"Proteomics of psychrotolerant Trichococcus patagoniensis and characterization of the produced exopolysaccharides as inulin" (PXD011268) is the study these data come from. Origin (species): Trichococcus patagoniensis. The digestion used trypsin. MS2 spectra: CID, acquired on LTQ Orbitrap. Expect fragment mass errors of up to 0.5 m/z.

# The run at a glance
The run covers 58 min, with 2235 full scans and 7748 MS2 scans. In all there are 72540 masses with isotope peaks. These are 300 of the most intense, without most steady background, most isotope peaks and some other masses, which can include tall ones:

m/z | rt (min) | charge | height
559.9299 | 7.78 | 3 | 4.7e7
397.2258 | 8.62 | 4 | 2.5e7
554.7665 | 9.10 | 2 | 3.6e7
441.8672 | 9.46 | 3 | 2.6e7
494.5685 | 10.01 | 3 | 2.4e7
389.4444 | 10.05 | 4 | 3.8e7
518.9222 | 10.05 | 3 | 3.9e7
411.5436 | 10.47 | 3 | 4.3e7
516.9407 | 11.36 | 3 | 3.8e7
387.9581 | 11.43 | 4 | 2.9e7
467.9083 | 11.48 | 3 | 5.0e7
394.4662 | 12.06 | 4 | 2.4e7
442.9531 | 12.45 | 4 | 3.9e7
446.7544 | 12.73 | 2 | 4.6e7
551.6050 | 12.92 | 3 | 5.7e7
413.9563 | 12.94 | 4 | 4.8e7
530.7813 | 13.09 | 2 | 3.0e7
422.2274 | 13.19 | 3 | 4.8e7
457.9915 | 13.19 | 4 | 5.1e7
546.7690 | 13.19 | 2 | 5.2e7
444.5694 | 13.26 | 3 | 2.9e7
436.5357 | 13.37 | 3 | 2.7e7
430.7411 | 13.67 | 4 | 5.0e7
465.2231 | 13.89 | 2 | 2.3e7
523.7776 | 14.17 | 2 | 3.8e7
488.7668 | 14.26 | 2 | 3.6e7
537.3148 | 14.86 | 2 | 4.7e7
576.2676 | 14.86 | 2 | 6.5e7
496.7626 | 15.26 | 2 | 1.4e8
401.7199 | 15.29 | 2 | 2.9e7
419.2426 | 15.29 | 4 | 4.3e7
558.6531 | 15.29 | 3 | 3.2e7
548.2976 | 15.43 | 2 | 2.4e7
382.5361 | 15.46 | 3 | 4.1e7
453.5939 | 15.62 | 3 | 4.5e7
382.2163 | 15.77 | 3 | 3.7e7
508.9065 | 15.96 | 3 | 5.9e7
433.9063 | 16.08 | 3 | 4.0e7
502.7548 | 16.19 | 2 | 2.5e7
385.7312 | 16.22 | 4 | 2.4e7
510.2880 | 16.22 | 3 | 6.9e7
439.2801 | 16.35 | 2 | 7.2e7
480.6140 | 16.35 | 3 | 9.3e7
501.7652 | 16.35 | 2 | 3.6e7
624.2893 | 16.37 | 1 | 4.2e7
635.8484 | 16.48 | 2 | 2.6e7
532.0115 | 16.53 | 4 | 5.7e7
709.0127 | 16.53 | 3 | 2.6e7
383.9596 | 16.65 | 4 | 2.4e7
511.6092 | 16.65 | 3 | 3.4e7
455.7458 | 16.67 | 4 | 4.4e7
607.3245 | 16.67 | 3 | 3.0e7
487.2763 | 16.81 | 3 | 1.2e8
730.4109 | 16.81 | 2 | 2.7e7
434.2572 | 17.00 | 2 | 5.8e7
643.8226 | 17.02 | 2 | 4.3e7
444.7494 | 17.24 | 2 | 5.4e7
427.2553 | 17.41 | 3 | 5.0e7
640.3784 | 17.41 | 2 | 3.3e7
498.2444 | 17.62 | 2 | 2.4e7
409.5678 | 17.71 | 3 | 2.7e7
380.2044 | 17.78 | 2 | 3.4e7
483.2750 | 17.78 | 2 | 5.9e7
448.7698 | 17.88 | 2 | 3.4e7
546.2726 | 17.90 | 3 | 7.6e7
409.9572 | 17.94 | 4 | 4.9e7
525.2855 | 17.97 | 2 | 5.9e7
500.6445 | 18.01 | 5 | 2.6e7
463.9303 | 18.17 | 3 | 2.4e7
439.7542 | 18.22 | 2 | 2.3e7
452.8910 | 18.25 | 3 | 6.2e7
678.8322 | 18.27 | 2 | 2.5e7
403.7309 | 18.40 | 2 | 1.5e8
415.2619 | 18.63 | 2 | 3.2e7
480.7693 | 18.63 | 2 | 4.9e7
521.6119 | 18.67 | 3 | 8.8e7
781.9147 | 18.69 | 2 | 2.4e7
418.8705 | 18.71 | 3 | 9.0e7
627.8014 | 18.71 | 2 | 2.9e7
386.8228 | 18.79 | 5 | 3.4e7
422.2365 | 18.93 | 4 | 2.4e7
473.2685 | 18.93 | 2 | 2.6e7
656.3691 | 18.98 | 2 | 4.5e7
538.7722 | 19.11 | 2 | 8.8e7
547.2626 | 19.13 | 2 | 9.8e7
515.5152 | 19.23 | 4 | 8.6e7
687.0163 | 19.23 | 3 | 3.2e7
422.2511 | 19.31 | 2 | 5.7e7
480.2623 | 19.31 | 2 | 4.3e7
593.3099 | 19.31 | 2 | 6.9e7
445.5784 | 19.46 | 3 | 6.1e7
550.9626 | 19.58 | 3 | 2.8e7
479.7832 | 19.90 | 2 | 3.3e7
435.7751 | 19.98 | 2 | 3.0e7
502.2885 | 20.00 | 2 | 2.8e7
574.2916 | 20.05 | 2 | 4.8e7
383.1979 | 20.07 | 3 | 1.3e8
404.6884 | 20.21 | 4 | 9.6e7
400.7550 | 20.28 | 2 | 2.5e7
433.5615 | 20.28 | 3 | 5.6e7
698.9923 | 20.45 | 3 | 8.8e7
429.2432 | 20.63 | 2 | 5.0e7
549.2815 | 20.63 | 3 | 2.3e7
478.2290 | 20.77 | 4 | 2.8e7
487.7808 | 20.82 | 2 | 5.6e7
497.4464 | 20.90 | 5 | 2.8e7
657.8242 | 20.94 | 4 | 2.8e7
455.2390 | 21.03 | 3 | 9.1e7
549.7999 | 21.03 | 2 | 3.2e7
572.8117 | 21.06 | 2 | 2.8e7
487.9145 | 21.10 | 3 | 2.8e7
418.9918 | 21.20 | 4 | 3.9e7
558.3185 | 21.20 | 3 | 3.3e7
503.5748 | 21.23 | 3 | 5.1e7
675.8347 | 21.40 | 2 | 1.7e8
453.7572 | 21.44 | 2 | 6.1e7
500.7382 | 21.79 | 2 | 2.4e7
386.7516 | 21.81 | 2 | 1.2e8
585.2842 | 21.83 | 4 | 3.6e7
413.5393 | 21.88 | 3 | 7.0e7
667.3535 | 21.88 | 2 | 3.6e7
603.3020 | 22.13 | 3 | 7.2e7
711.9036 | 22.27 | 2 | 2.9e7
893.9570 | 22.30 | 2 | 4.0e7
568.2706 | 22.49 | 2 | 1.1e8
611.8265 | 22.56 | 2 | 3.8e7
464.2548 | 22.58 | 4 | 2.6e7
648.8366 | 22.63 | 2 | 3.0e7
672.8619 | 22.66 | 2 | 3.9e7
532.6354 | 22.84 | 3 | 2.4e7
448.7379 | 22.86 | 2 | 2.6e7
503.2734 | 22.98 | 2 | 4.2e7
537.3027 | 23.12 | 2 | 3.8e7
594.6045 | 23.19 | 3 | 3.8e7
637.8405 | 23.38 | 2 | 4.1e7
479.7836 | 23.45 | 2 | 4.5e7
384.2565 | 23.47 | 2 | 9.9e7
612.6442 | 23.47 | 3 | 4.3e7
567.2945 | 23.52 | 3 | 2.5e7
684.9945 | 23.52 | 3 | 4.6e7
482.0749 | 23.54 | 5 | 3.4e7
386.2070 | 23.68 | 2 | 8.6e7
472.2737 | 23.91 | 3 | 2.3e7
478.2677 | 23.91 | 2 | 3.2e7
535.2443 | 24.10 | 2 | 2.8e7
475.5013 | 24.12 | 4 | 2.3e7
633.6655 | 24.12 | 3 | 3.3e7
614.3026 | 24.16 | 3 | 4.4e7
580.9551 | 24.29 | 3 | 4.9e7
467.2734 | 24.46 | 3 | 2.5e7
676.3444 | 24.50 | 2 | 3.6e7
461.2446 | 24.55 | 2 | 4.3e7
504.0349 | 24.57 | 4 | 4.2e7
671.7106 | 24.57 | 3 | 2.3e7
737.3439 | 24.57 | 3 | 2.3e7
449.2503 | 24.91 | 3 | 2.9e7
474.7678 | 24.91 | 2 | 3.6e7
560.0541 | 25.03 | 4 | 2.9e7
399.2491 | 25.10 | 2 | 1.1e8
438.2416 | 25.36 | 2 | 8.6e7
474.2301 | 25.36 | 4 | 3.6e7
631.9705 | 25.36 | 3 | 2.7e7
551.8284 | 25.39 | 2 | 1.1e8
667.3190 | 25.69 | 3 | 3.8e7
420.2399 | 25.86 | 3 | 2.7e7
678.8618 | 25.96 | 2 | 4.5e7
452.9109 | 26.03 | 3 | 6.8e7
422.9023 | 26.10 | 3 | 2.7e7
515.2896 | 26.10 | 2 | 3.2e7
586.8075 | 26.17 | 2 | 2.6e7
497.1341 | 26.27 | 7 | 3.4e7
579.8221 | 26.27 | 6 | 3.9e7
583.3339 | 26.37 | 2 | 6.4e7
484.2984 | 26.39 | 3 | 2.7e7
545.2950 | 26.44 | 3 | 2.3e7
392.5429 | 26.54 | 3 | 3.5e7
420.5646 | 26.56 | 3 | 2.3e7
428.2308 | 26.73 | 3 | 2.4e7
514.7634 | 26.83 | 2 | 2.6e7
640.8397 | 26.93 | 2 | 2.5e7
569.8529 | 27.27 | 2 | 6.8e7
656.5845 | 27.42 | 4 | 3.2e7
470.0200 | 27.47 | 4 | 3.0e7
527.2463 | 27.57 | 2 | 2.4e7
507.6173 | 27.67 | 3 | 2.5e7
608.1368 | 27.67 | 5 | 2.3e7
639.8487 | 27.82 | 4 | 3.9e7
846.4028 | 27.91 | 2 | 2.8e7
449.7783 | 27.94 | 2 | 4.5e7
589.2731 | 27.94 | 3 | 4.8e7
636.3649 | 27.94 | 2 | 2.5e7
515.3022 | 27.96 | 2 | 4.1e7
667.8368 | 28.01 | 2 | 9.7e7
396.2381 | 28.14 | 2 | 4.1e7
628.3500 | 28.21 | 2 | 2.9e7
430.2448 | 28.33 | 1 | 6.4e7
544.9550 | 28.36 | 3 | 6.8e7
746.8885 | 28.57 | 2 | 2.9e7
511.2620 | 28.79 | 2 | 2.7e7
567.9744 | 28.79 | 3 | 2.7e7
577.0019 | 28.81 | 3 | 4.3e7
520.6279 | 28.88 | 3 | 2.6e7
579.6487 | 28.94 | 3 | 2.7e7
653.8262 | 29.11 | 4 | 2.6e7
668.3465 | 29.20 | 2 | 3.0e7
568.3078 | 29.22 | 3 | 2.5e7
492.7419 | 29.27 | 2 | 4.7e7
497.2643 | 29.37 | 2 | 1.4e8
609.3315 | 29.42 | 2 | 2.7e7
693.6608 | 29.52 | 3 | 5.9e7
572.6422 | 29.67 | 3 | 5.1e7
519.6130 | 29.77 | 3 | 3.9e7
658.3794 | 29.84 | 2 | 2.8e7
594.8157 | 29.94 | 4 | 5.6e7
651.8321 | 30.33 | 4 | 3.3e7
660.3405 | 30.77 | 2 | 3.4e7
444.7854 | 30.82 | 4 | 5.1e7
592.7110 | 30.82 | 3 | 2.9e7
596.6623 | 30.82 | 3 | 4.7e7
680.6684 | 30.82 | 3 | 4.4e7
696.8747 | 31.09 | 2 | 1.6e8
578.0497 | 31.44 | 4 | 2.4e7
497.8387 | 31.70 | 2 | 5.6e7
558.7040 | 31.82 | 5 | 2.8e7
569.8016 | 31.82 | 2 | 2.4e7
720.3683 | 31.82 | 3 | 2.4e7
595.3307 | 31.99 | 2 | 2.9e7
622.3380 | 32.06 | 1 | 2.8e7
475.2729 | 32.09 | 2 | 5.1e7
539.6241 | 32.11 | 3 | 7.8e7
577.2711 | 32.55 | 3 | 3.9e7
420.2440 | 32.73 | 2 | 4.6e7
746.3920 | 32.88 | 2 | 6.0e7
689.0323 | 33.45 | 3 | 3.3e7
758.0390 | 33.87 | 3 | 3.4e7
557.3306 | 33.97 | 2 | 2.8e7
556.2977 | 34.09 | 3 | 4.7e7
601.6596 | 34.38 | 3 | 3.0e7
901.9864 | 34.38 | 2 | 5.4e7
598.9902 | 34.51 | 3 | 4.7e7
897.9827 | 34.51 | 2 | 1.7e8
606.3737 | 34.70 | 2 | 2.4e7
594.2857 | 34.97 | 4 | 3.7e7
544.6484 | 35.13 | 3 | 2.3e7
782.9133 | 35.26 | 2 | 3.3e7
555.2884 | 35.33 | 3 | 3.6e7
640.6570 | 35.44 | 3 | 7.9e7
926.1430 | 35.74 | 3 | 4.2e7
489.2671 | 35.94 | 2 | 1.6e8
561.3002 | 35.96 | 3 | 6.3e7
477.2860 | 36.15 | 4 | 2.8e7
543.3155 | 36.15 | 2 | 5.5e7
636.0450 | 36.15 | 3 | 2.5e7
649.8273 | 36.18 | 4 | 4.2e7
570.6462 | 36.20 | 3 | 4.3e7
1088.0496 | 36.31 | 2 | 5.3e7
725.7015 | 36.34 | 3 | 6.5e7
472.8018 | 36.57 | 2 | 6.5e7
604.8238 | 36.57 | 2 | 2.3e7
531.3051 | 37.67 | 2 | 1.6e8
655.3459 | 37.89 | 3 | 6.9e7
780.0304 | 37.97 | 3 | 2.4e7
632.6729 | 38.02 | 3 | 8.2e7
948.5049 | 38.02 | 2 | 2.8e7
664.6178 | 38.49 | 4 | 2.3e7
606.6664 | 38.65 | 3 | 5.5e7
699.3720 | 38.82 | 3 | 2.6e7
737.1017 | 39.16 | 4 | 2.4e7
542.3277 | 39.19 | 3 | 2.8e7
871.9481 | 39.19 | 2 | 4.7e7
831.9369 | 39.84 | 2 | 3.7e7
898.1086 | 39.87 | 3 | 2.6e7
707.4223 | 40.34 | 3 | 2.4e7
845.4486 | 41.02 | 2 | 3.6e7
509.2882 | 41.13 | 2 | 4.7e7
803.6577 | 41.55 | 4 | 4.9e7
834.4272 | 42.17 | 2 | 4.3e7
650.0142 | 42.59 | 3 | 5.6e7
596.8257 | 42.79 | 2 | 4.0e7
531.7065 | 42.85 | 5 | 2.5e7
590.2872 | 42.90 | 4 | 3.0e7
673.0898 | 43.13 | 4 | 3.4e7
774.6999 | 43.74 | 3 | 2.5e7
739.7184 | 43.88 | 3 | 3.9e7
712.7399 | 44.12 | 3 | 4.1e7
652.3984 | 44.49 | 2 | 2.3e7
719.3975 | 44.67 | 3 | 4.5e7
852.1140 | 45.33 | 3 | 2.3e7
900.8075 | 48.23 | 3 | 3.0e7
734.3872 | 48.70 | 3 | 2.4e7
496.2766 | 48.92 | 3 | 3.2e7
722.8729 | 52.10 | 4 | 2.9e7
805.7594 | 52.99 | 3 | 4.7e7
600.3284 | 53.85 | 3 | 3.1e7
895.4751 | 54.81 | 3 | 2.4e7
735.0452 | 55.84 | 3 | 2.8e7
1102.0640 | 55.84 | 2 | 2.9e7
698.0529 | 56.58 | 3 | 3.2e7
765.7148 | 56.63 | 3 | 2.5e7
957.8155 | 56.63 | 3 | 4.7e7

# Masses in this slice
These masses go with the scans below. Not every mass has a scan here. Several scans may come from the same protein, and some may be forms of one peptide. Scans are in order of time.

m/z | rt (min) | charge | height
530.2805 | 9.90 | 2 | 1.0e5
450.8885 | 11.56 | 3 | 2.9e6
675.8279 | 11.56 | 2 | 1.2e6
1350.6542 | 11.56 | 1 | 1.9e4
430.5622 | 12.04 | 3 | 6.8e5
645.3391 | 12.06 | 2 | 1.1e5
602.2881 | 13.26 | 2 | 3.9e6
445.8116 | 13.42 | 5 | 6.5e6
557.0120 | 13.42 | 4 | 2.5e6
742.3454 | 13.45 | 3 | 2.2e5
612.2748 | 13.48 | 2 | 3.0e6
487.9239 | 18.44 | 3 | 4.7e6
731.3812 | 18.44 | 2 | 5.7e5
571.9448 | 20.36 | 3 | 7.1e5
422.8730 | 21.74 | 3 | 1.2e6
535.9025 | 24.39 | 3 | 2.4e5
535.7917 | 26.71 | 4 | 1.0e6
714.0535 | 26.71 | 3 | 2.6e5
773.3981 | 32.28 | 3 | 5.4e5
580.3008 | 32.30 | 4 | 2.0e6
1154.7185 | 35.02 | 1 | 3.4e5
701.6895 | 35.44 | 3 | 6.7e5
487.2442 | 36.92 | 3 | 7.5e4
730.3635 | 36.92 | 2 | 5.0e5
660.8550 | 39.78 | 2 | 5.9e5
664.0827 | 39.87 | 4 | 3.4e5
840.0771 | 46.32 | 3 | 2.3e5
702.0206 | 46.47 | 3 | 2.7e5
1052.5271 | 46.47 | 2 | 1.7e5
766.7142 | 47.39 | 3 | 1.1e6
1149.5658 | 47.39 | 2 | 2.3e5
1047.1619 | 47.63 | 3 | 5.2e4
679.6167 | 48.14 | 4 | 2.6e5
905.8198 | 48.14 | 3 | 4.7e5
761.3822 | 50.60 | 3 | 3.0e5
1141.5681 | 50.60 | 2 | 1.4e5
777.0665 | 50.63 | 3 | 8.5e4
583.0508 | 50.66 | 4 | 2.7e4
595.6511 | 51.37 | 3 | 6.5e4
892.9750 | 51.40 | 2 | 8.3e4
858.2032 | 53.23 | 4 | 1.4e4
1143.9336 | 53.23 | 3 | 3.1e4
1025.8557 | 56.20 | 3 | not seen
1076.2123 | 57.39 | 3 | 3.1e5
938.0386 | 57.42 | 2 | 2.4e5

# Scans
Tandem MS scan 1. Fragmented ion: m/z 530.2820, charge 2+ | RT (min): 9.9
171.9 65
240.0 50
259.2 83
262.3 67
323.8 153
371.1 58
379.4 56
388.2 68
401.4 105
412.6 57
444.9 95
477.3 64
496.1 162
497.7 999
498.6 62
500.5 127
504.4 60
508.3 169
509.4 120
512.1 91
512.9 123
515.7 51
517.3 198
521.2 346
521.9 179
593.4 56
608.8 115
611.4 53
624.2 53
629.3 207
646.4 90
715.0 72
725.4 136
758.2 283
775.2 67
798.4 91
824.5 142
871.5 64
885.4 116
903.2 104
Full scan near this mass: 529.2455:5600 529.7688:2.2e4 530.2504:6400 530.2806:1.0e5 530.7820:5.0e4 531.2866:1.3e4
What each peak is: 262.3 y(2) | 517.3 y(4) | 259.2 y(4) 2+ | 646.4 y(5) | 323.8 y(5) 2+ | 775.2 y(6) | 388.2 y(6) 2+ | 444.9 y(7) 2+ | 171.9 b(2) | 798.4 b(7) | 885.4 b(8) | 629.3 y(5)-NH3 | 871.5 y(7)-NH3 | 624.2 b(6)-H2O | 521.2 p-H2O 2+
Best match: GNIEEVRSR
Match confidence: 99%

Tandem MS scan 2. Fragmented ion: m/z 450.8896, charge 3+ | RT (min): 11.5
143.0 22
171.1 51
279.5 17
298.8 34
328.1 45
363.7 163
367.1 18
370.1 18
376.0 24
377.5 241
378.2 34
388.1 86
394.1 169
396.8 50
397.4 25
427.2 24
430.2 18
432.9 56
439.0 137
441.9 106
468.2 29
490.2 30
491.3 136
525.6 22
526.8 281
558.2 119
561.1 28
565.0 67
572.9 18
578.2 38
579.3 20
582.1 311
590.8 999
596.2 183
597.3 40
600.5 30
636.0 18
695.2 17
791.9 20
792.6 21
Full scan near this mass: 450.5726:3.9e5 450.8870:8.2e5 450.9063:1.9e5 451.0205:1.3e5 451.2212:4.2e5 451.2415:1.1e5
What each peak is: 491.3 y(9) 2+ | 526.8 y(10) 2+ | 590.8 y(11) 2+ | 394.1 y(11) 3+ | 171.1 b(2) | 427.2 b(5) | 143.0 a(2)
Best match: AVQAGTSHYMGTK
Match confidence: 90%

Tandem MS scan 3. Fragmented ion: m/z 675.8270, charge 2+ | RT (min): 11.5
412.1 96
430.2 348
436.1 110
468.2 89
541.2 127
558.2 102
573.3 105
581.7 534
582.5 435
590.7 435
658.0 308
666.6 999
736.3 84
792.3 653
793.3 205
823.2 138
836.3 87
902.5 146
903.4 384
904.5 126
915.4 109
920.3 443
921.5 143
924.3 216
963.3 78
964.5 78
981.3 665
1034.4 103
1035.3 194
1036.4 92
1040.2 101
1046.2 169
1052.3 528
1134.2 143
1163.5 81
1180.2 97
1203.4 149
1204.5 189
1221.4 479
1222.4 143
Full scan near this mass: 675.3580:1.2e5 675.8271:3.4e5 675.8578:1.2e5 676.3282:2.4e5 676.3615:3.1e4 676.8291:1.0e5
What each peak is: 436.1 y(4) | 736.3 y(6) | 823.2 y(7) | 412.1 y(7) 2+ | 924.3 y(8) | 981.3 y(9) | 1052.3 y(10) | 1180.2 y(11) | 590.7 y(11) 2+ | 915.4 b(9) | 1046.2 b(10) | 1204.5 b(12) | 963.3 y(9)-H2O | 964.5 y(9)-NH3 | 1034.4 y(10)-H2O | 1035.3 y(10)-NH3 | 1163.5 y(11)-NH3 | 666.6 p-H2O 2+ | 1036.4 y(10)-NH3 M+1
Best match: AVQAGTSHYMGTK
Match confidence: 99%

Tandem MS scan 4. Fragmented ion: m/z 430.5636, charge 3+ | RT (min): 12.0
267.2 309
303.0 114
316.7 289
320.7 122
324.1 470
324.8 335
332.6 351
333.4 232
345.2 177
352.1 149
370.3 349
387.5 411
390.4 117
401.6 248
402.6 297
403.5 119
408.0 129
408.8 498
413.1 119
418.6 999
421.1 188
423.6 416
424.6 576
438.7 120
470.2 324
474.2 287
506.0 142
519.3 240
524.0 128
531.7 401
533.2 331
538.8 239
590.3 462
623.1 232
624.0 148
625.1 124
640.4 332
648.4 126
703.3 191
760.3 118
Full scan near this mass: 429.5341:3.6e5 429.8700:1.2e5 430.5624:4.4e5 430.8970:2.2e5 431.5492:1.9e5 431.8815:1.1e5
What each peak is: 413.1 y(3) | 470.2 y(4) | 640.4 y(6) | 320.7 y(6) 2+ | 370.3 y(7) 2+ | 438.7 y(8) 2+ | 474.2 y(9) 2+ | 531.7 y(10) 2+ | 316.7 y(9) 3+ or b(6)-H2O 2+ | 424.6 p-H2O 3+
Best match: QVDAHVGIGHTR
Match confidence: 99%

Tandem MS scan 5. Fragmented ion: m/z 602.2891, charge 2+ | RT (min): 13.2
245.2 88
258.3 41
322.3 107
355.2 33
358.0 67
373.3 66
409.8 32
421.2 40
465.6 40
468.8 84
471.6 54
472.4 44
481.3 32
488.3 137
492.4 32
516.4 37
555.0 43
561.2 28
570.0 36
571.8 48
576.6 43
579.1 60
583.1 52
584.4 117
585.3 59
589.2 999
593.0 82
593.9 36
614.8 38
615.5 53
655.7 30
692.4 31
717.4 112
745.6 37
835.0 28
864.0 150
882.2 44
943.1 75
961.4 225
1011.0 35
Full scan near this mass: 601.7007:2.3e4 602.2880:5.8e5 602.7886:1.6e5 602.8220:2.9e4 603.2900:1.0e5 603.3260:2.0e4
What each peak is: 322.3 y(2) | 421.2 y(3) | 492.4 y(4) | 589.2 y(5) | 717.4 y(6) | 961.4 y(8) | 481.3 y(8) 2+ | 358.0 b(3) | 882.2 b(8)
Best match: EIDEQPAVM[+15.9949]R
Match confidence: 99%

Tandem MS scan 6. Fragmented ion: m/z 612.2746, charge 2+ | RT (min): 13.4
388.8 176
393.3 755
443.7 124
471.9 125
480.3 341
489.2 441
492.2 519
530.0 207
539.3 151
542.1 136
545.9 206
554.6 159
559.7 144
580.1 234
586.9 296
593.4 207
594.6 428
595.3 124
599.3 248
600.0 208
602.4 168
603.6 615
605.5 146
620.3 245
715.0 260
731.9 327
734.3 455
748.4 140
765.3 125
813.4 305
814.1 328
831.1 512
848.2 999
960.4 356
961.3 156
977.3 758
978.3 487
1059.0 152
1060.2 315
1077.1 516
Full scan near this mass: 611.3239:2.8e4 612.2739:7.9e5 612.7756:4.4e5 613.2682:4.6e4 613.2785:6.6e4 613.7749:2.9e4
What each peak is: 393.3 y(3) | 492.2 y(4) | 620.3 y(5) | 734.3 y(6) | 848.2 y(7) | 977.3 y(8) | 489.2 y(8) 2+ | 554.6 y(9) 2+ | 731.9 b(6) | 831.1 b(7) | 471.9 b(4)-H2O | 586.9 b(5)-NH3 | 715.0 b(6)-NH3 | 978.3 y(8) M+1
Best match: DMENNQVM[+15.9949]VK
Match confidence: 99%

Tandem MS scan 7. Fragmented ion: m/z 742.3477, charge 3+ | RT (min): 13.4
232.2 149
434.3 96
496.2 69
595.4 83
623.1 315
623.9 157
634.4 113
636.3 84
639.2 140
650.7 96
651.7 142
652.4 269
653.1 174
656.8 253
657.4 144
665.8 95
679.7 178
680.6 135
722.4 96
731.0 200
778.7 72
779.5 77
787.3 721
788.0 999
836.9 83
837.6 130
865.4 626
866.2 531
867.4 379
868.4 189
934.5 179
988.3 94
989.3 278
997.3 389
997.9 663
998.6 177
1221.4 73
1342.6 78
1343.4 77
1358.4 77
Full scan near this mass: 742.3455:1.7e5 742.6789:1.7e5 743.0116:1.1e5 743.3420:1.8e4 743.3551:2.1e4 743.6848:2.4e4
What each peak is: 232.2 y(2) | 595.4 y(11) 2+ | 787.3 y(15) 2+ | 836.9 y(16) 2+ | 865.4 y(17) 2+ | 623.1 y(18) 3+ | 656.8 y(19) 3+ | 496.2 b(4) | 652.4 b(6) | 1221.4 b(12) | 1358.4 b(13) | 679.7 b(13) 2+ | 997.9 b(19) 2+ | 665.8 b(19) 3+ | 634.4 b(6)-H2O | 434.3 y(8) 2+ or y(12)-H2O 3+
Best match: WATHGVPSAENAHPHQSADGR
Match confidence: 90%

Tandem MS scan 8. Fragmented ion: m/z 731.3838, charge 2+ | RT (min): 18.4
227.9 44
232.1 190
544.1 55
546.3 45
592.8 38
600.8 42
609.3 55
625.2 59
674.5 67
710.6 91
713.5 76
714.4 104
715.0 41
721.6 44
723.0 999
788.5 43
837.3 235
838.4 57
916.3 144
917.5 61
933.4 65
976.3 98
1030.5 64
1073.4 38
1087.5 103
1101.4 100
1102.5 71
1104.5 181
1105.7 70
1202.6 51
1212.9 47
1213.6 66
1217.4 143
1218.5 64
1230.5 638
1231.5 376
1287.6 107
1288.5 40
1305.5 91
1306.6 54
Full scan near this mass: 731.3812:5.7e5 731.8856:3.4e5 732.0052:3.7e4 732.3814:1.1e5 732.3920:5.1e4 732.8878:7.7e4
What each peak is: 232.1 y(2) | 546.3 y(5) | 837.3 y(7) | 227.9 b(2) | 625.2 b(5) | 788.5 b(6) | 916.3 b(7) | 1030.5 b(8) | 1101.4 b(9) | 1230.5 b(10) | 1287.6 b(11) | 976.3 y(8)-NH3 | 1104.5 y(9)-NH3 | 1213.6 b(10)-NH3 | 1202.6 a(10) | 838.4 y(7) M+1 | 917.5 b(7) M+1 | 1102.5 b(9) M+1 | 1231.5 b(10) M+1 | 1288.5 b(11) M+1
Best match: NIIQRYQNAEGR
Match confidence: 99%

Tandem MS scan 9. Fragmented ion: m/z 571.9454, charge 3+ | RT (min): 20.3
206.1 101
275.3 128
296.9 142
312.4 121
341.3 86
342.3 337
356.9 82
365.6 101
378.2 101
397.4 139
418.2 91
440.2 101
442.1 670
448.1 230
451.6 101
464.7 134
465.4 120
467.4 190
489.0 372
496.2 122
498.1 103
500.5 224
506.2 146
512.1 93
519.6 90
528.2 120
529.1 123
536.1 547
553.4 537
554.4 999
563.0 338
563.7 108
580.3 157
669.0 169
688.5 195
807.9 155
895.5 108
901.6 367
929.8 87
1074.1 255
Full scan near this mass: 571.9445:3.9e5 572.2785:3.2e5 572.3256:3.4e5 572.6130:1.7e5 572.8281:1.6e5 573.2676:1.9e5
What each peak is: none
Best match: unassigned

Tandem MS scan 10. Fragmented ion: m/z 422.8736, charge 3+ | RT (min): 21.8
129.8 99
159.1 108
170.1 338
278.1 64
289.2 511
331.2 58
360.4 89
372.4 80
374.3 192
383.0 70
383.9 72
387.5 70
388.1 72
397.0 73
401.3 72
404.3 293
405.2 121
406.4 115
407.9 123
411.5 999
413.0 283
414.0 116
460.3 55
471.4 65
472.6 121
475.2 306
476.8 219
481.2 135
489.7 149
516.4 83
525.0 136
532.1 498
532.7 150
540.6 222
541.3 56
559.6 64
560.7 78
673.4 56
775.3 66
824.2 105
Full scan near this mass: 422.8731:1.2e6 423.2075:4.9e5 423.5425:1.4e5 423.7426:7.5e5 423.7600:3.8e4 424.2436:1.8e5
What each peak is: 289.2 y(2) | 404.3 y(3) | 475.2 y(4) | 331.2 y(5) 2+ | 824.2 y(6) | 413.0 y(6) 2+ | 476.8 y(7) 2+ | 540.6 y(8) 2+ | 397.0 b(5) 2+ | 489.7 b(7) 2+ | 775.3 b(5)-NH3 | 159.1 imm(W)
Best match: WQKYWADNR
Match confidence: 99%

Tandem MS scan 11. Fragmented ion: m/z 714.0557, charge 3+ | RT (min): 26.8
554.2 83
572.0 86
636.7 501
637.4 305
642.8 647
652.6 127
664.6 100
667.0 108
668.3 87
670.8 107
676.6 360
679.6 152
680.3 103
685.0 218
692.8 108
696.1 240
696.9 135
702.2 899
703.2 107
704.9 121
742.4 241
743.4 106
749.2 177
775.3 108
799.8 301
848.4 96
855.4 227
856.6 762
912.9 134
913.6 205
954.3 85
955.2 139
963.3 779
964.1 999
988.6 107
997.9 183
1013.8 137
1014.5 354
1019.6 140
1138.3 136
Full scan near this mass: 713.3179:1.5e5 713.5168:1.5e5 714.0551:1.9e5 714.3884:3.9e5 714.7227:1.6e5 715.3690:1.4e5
What each peak is: 775.3 y(6) | 680.3 y(11) 2+ | 749.2 y(12) 2+ | 799.8 y(13) 2+ | 856.6 y(14) 2+ | 912.9 y(15) 2+ | 963.3 y(16) 2+ | 642.8 y(16) 3+ | 676.6 y(17) 3+ | 997.9 b(17) 2+ | 988.6 b(17)-H2O 2+
Best match: ITTINTHELDKVYHQTVK
Match confidence: 99%

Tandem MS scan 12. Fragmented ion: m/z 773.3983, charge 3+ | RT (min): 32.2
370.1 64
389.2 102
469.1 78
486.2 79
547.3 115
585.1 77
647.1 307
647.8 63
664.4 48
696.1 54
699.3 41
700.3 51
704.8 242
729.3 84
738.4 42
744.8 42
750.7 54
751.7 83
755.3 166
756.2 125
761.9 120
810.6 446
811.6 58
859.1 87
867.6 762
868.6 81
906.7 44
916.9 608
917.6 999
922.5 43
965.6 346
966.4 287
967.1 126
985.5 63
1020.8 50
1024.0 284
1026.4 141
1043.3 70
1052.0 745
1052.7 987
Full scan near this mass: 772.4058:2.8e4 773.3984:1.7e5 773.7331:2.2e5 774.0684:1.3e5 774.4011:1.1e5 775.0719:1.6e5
What each peak is: 389.2 y(3) | 647.1 y(11) 2+ | 704.8 y(12) 2+ | 761.9 y(13) 2+ | 810.6 y(14) 2+ | 867.6 y(15) 2+ | 916.9 y(16) 2+ | 966.4 y(17) 2+ | 1024.0 y(18) 2+ | 1052.0 y(19) 2+ | 585.1 b(6) | 699.3 b(7) | 1026.4 b(10) | 965.6 b(18) 2+ | 370.1 b(4)-NH3
Best match: SKGNVVNPDDIVERYGADTLR
Match confidence: 99%

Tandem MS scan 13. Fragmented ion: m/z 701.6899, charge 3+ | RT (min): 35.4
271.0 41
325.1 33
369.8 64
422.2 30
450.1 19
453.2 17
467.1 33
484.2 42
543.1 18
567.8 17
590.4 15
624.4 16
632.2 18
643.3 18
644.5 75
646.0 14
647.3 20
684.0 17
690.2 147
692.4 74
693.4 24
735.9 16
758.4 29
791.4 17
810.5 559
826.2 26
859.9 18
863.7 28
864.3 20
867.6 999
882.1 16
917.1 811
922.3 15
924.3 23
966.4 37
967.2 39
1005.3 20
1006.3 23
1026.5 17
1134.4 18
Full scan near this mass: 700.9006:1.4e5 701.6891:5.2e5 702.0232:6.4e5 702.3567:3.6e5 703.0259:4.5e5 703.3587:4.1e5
Relative to scan 12, the neutral mass is about 215.13 Da lighter. Recurring here: that scan's y(11) 2+, y(14) 2+, y(15) 2+, y(16) 2+ and y(17) 2+. Moved by the same mass: scan 12's b(7) to 484.2 (b(5) here).
What each peak is: 647.3 y(11) 2+ | 810.5 y(14) 2+ | 867.6 y(15) 2+ | 917.1 y(16) 2+ | 966.4 y(17) 2+ | 484.2 b(5) | 924.3 b(9) | 467.1 b(5)-NH3 | 1005.3 b(10)-H2O
Best match: GNVVNPDDIVERYGADTLR
Match confidence: 90%

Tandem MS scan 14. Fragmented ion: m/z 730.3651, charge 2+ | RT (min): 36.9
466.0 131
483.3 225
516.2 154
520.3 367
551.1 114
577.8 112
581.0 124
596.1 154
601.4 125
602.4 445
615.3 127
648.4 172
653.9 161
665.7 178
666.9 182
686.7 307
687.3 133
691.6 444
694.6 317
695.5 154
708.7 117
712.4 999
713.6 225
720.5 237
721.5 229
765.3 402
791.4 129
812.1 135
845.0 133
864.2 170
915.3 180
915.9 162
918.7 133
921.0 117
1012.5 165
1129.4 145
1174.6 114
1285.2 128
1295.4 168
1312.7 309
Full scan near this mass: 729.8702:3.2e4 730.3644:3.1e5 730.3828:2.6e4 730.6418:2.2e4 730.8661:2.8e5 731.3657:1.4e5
What each peak is: 765.3 y(7) | 864.2 y(8) | 1174.6 y(10) | 596.1 b(5) | 1129.4 b(10)
Best match: GLDYFVSM[+15.9949]EAALK
Match confidence: 90%

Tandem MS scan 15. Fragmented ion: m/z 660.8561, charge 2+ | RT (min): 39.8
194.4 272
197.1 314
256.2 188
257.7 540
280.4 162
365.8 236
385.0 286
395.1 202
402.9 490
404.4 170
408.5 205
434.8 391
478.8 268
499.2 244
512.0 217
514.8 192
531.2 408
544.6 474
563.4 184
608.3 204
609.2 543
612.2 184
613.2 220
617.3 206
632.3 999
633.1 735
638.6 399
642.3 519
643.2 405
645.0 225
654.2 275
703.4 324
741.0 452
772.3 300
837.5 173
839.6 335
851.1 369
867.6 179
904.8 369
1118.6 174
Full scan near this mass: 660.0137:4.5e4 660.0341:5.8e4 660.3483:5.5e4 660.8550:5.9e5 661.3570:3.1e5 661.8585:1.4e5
What each peak is: none
Best match: unassigned

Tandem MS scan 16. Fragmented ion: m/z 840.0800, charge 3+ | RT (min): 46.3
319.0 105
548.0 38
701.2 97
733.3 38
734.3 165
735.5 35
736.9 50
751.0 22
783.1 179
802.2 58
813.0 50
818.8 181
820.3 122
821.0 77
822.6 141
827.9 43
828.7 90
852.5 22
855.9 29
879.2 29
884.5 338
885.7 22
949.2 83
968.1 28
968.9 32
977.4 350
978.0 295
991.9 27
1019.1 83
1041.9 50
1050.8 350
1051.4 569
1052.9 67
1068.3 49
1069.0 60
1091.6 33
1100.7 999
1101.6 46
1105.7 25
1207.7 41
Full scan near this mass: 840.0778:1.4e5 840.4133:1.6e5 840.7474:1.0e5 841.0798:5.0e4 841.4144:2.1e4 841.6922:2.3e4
What each peak is: 820.3 y(14) 2+ | 855.9 y(15) 2+ | 884.5 y(16) 2+ | 949.2 y(17) 2+ | 977.4 y(18) 2+ | 1050.8 y(19) 2+ | 701.2 y(19) 3+ | 1100.7 y(20) 2+ | 319.0 b(3) | 879.2 b(9) | 1091.6 y(20)-H2O 2+ | 733.3 b(7)-H2O | 734.3 b(7)-NH3 or y(20) 3+ | 783.1 y(13)-H2O 2+ or y(21) 3+
Best match: NGFVM[+15.9949]GEGAGILM[+15.9949]LENLDHALER
Match confidence: 90%

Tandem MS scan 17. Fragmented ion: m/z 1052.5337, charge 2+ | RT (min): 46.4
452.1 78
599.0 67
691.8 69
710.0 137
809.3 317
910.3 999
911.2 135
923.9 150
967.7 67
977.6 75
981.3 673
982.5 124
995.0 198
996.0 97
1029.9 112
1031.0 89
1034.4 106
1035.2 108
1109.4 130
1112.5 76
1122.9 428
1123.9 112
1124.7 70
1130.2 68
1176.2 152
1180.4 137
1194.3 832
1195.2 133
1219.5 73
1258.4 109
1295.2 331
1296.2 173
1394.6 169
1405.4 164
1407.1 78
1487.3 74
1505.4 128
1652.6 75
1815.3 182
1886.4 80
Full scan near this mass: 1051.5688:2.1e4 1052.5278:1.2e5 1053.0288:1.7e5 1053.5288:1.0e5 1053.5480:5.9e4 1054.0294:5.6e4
What each peak is: 452.1 y(4) | 599.0 y(5) | 910.3 y(8) | 981.3 y(9) | 1109.4 y(10) | 1180.4 y(11) | 1295.2 y(12) | 1394.6 y(13) | 710.0 b(7) | 809.3 b(8) | 1194.3 b(12) | 1505.4 b(15) | 1652.6 b(16) | 1176.2 b(12)-H2O | 911.2 y(8) M+1 | 982.5 y(9) M+1 | 1195.2 b(12) M+1 | 1296.2 y(12) M+1
Best match: GSYAFALVDAQAPDVFYAAK
Match confidence: 90%

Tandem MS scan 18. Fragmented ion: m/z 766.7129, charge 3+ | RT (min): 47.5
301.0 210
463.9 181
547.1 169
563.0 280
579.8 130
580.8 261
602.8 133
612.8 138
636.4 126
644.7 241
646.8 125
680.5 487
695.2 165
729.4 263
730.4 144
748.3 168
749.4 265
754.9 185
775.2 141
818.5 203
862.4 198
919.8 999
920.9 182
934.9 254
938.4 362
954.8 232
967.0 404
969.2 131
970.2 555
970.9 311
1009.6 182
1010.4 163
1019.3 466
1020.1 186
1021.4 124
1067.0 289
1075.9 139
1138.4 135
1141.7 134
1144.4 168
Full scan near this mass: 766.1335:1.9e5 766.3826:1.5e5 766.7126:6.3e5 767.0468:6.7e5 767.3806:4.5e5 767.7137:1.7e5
What each peak is: 547.1 y(5) | 775.2 y(7) | 938.4 y(8) | 1009.6 y(9) | 1138.4 y(10) | 754.9 y(14) 2+ | 954.8 y(18) 2+ | 580.8 b(11) 2+ | 680.5 b(13) 2+ | 919.8 b(17) 2+ | 636.4 b(12)-H2O 2+
Best match: EIM[+15.9949]SGQQAEAVEAYIDSISLK
Match confidence: 90%

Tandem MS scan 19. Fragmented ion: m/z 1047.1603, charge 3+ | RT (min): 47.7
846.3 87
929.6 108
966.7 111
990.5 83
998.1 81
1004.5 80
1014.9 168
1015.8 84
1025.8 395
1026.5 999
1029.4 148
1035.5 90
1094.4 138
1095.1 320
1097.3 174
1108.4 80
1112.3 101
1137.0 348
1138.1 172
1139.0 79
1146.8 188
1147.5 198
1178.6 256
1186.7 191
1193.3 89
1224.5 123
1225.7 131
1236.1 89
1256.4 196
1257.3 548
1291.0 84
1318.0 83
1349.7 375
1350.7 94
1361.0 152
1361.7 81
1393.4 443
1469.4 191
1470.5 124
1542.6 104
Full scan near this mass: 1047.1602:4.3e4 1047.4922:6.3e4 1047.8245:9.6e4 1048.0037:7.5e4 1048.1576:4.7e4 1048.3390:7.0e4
What each peak is: 846.3 y(10) | 1108.4 y(22) 2+ | 1137.0 y(23) 2+ | 1186.7 y(24) 2+ | 1236.1 y(25) 2+ | 966.7 y(29) 3+ | 1004.5 y(30) 3+ | 1112.3 b(21) 2+ | 1147.5 b(22) 2+ | 1361.0 b(27) 2+ | 1225.7 b(13)-H2O
Best match: GANILAEVVGYGVTC[+57.0215]DAYHMTAPSADGSGAGK
Match confidence: 90%

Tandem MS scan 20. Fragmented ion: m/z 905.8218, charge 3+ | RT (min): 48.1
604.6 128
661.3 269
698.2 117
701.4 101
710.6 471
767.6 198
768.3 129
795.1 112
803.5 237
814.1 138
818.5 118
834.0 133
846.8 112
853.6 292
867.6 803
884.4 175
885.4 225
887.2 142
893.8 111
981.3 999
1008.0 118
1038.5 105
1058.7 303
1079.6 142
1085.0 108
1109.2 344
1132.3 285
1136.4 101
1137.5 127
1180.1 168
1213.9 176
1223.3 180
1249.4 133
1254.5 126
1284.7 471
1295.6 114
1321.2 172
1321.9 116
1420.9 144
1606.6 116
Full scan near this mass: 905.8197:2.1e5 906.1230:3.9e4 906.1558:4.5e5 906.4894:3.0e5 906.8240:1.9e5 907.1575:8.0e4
Compared with scan 17, this peptide measures about 611.39 Da heavier. Shared peaks include scan 17's y(9), y(10) and y(12).
What each peak is: 698.2 y(6) | 981.3 y(9) | 1109.2 y(10) | 1295.6 y(12) | 1137.5 b(11) | 604.6 b(12) 2+ | 661.3 b(13) 2+ | 710.6 b(14) 2+ | 768.3 b(15) 2+ | 1606.6 b(16) | 803.5 b(16) 2+ | 867.6 b(17) 2+ | 1058.7 b(21) 2+ | 1132.3 b(22) 2+ | 1249.4 b(24) 2+
Best match: ALSIVKGSYAFALVDAQAPDVFYAAK
Match confidence: 90%

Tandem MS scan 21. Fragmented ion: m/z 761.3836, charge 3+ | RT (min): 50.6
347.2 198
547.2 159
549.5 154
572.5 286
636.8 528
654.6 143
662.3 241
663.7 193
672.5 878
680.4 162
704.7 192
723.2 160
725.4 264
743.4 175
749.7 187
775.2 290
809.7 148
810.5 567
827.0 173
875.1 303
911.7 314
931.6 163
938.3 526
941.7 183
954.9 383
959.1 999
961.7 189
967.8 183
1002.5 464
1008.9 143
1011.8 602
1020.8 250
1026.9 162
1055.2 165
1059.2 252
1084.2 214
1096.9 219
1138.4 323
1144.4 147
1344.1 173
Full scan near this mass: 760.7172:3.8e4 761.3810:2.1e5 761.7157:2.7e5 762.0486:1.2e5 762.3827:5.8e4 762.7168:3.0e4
Relative to scan 18, the neutral mass is about 15.99 Da lighter. Recurring here: that scan's y(5), y(7), y(8), y(10) and y(18) 2+. Shifted by that mass, divided by the ion's charge: that scan's b(11) 2+ to 572.5, b(13) 2+ to 672.5.
What each peak is: 347.2 y(3) | 547.2 y(5) | 662.3 y(6) | 775.2 y(7) | 938.3 y(8) | 1138.4 y(10) | 654.6 y(12) 2+ | 954.9 y(18) 2+ | 1020.8 y(19) 2+ | 1144.4 b(11) | 572.5 b(11) 2+ | 636.8 b(12) 2+ | 672.5 b(13) 2+ | 810.5 b(15) 2+ | 1011.8 b(19) 2+ | 663.7 b(13)-H2O 2+ | 959.1 b(18)-H2O 2+ | 911.7 b(17) 2+ or y(17) 2+
Best match: EIMSGQQAEAVEAYIDSISLK
Match confidence: 99%

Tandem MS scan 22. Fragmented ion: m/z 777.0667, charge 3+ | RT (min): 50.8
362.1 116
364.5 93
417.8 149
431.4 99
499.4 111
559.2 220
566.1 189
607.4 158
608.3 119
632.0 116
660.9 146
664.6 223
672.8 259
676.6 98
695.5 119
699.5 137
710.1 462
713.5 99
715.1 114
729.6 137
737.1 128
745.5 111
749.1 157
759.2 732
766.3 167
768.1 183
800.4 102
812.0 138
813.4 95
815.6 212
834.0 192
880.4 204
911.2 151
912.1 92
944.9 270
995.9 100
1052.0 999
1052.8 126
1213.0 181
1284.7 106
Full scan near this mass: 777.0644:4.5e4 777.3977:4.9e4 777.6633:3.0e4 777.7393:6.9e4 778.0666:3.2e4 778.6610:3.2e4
What each peak is: 559.2 y(9) 2+ | 710.1 y(11) 2+ | 759.2 y(12) 2+ | 880.4 y(14) 2+ | 1052.0 y(17) 2+
Best match: LLDDLELVDWPESIKEMQR
Match confidence: 90%

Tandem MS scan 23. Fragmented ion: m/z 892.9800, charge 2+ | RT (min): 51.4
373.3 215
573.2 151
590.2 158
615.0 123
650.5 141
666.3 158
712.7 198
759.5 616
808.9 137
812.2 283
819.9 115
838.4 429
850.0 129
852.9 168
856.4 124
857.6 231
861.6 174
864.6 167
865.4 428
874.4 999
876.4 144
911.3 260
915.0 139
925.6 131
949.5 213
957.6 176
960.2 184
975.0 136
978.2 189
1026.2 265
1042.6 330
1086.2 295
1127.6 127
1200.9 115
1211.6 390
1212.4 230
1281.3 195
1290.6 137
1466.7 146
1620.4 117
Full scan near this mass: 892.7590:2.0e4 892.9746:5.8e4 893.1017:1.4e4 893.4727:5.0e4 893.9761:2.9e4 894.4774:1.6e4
What each peak is: 573.2 y(5) | 759.5 y(6) | 874.4 y(7) | 1086.2 y(9) | 812.2 b(7) | 911.3 b(8) | 1026.2 b(9)
Best match: LLDDLELVDWPESIK
Match confidence: 90%

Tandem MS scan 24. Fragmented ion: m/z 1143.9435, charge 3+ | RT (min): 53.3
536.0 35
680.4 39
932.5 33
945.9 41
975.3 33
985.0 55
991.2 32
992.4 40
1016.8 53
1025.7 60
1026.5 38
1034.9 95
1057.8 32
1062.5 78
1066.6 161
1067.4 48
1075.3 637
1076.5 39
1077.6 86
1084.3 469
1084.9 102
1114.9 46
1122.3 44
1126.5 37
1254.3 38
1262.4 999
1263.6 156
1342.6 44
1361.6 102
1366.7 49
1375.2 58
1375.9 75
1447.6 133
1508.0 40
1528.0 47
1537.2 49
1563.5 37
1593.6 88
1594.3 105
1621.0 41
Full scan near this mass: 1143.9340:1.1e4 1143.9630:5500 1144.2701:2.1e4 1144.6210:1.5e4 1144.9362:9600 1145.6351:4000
What each peak is: 680.4 y(6) | 1262.4 y(11) | 1361.6 y(12) | 1342.6 y(24) 2+ | 1447.6 y(26) 2+ | 536.0 b(4) | 1508.0 b(12) | 1034.9 b(18) 2+ | 1084.3 b(19) 2+ | 1375.9 b(24) 2+ | 1537.2 b(27) 2+ | 1594.3 b(28) 2+ | 1075.3 b(19)-H2O 2+ | 1366.7 b(24)-H2O 2+ | 1263.6 y(11) M+1
Best match: YWGEPIPVIHWENGTSTTVPENELPLLLPK
Match confidence: 90%

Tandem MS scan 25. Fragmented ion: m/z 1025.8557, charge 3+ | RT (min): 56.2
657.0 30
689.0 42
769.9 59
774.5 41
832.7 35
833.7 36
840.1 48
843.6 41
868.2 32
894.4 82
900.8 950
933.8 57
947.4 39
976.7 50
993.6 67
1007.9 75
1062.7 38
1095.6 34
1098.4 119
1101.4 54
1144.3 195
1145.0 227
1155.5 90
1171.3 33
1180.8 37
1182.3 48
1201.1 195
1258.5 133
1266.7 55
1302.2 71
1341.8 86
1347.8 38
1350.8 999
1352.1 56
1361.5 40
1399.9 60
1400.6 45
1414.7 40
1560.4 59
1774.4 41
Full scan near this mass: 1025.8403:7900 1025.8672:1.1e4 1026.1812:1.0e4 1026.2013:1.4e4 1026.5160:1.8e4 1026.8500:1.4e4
What each peak is: 1414.7 y(14) | 1101.4 y(21) 2+ | 1145.0 y(22) 2+ | 1201.1 y(23) 2+ | 1258.5 y(24) 2+ | 1302.2 y(25) 2+ | 1350.8 y(26) 2+ | 900.8 y(26) 3+ | 1155.5 y(11)-H2O | 1341.8 y(26)-H2O 2+
Best match: EM[+15.9949]VPSDISNDEMIALALGNSVIKEGIEGK
Match confidence: 90%

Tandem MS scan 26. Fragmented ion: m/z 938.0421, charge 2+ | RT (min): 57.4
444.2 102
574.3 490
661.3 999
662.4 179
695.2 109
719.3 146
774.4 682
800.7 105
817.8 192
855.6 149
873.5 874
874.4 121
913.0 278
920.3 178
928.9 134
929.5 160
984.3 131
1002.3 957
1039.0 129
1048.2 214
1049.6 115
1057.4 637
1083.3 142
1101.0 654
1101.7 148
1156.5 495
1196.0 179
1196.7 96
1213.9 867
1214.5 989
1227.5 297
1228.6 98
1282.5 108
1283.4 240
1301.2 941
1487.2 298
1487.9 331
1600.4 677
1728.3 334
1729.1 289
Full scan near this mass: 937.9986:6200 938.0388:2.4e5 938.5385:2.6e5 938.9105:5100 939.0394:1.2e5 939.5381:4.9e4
What each peak is: 574.3 y(6) | 661.3 y(7) | 774.4 y(8) | 873.5 y(9) | 1057.4 y(11) | 1156.5 y(12) | 1227.5 y(13) | 719.3 b(7) | 1002.3 b(10) | 1101.7 b(11) | 1214.5 b(12) | 1487.9 b(15) | 984.3 b(10)-H2O | 1196.7 b(12)-H2O | 928.9 p-H2O 2+ | 662.4 y(7) M+1 | 874.4 y(9) M+1 | 1228.6 y(13) M+1
Best match: AYTAQIAVLAVLSDALGAK
Match confidence: 99%

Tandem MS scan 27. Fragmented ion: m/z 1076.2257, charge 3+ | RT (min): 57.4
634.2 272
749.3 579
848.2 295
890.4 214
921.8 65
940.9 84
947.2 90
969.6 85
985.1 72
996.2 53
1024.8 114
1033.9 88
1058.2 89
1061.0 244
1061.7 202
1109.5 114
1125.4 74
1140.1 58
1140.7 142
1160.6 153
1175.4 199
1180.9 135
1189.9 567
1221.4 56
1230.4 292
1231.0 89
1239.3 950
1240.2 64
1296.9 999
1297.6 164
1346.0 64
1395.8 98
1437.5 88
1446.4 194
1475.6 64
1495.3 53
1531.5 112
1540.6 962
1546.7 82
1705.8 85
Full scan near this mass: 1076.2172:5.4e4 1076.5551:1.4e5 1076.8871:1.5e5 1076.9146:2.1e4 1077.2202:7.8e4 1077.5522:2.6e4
What each peak is: 634.2 y(6) | 749.3 y(7) | 848.2 y(8) | 947.2 y(9) | 1061.7 y(10) | 1160.6 y(11) | 1475.6 y(13) | 1546.7 y(14) | 940.9 b(19) 2+ | 1033.9 b(20) 2+ | 1140.7 b(22) 2+ | 1189.9 b(23) 2+ | 1239.3 b(24) 2+ | 1296.9 b(25) 2+ | 1346.0 b(26) 2+ | 1540.6 b(30) 2+ | 1231.0 b(24)-NH3 2+ or b(24)-H2O 2+
Best match: TDQVKPSGTGESPLAVIAEWVNVVDPTTGMK
Match confidence: 90%

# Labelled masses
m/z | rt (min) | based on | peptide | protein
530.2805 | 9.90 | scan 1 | GNIEEVRSR | glmS
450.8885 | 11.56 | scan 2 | AVQAGTSHYMGTK | proS
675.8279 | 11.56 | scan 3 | AVQAGTSHYMGTK | proS
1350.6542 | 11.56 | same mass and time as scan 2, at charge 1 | AVQAGTSHYMGTK | proS
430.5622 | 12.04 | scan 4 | QVDAHVGIGHTR | glmS
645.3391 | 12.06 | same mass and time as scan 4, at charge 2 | QVDAHVGIGHTR | glmS
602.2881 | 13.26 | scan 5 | EIDEQPAVM[+15.9949]R | glmS
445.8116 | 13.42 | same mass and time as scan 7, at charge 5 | WATHGVPSAENAHPHQSADGR | glmS
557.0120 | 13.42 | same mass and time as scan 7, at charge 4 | WATHGVPSAENAHPHQSADGR | glmS
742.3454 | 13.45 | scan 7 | WATHGVPSAENAHPHQSADGR | glmS
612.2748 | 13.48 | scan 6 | DMENNQVM[+15.9949]VK | proS
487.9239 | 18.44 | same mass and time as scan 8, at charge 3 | NIIQRYQNAEGR | glmS
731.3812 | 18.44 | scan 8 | NIIQRYQNAEGR | glmS
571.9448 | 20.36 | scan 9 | unknown | -
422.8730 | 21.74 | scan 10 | WQKYWADNR | leuS
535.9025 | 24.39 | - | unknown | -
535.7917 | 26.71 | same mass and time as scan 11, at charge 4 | ITTINTHELDKVYHQTVK | leuS
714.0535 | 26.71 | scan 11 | ITTINTHELDKVYHQTVK | leuS
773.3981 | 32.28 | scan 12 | SKGNVVNPDDIVERYGADTLR | leuS
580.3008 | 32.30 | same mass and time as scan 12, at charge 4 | SKGNVVNPDDIVERYGADTLR | leuS
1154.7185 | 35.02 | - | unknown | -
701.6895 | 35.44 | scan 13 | GNVVNPDDIVERYGADTLR | leuS
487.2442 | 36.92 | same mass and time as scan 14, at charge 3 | GLDYFVSM[+15.9949]EAALK | glmS
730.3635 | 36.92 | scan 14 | GLDYFVSM[+15.9949]EAALK | glmS
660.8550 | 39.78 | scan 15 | unknown | -
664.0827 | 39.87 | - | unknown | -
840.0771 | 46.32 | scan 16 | NGFVM[+15.9949]GEGAGILM[+15.9949]LENLDHALER | 3-oxoacyl-[acyl-carrier-protein] synthase 2 (A0A2T5IKG9)
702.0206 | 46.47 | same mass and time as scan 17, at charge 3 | GSYAFALVDAQAPDVFYAAK | glmS
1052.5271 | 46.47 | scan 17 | GSYAFALVDAQAPDVFYAAK | glmS
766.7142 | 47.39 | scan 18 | EIM[+15.9949]SGQQAEAVEAYIDSISLK | leuS
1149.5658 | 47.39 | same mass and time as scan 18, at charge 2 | EIM[+15.9949]SGQQAEAVEAYIDSISLK | leuS
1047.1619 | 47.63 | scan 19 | GANILAEVVGYGVTC[+57.0215]DAYHMTAPSADGSGAGK | 3-oxoacyl-[acyl-carrier-protein] synthase 2 (A0A2T5IKG9)
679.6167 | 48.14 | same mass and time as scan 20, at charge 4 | ALSIVKGSYAFALVDAQAPDVFYAAK | glmS
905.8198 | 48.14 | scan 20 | ALSIVKGSYAFALVDAQAPDVFYAAK | glmS
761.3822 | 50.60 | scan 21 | EIMSGQQAEAVEAYIDSISLK | leuS
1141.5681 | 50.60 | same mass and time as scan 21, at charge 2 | EIMSGQQAEAVEAYIDSISLK | leuS
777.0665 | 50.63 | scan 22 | LLDDLELVDWPESIKEMQR | leuS
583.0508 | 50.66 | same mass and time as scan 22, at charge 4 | LLDDLELVDWPESIKEMQR | leuS
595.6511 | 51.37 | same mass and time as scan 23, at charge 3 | LLDDLELVDWPESIK | leuS
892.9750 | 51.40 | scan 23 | LLDDLELVDWPESIK | leuS
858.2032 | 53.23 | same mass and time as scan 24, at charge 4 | YWGEPIPVIHWENGTSTTVPENELPLLLPK | leuS
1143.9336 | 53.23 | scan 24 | YWGEPIPVIHWENGTSTTVPENELPLLLPK | leuS
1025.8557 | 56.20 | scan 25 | EM[+15.9949]VPSDISNDEMIALALGNSVIKEGIEGK | leuS
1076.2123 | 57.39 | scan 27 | TDQVKPSGTGESPLAVIAEWVNVVDPTTGMK | leuS
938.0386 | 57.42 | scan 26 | AYTAQIAVLAVLSDALGAK | glmS

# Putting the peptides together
- Scans 1, 4, 5, 7, 8, 14, 17, 20 and 26: 9 peptides of Glutamine--fructose-6-phosphate aminotransferase [isomerizing] (glmS, A0A2T5INW7). These scans cover residues 62-94, 150-175, 257-278, 403-421, 471-483 and 529-537 of its 602 residues.
- Scans 2, 3 and 6: 2 peptides of Proline--tRNA ligase (proS, A0A2T5I971). These scans cover residues 218-230 and 348-357 of its 479 residues.
- Scans 10, 11, 12, 13, 18, 21, 22, 23, 24, 25 and 27: 10 peptides of Leucine--tRNA ligase (leuS, A0A2T5IKM5). These scans cover residues 12-20, 201-219, 268-288, 422-482, 580-600, 645-662 and 758-786 of its 804 residues.
- Scans 16 and 19: 2 peptides of 3-oxoacyl-[acyl-carrier-protein] synthase 2 (C8U37_10974, A0A2T5IKG9). These scans cover residues 225-279 of its 411 residues.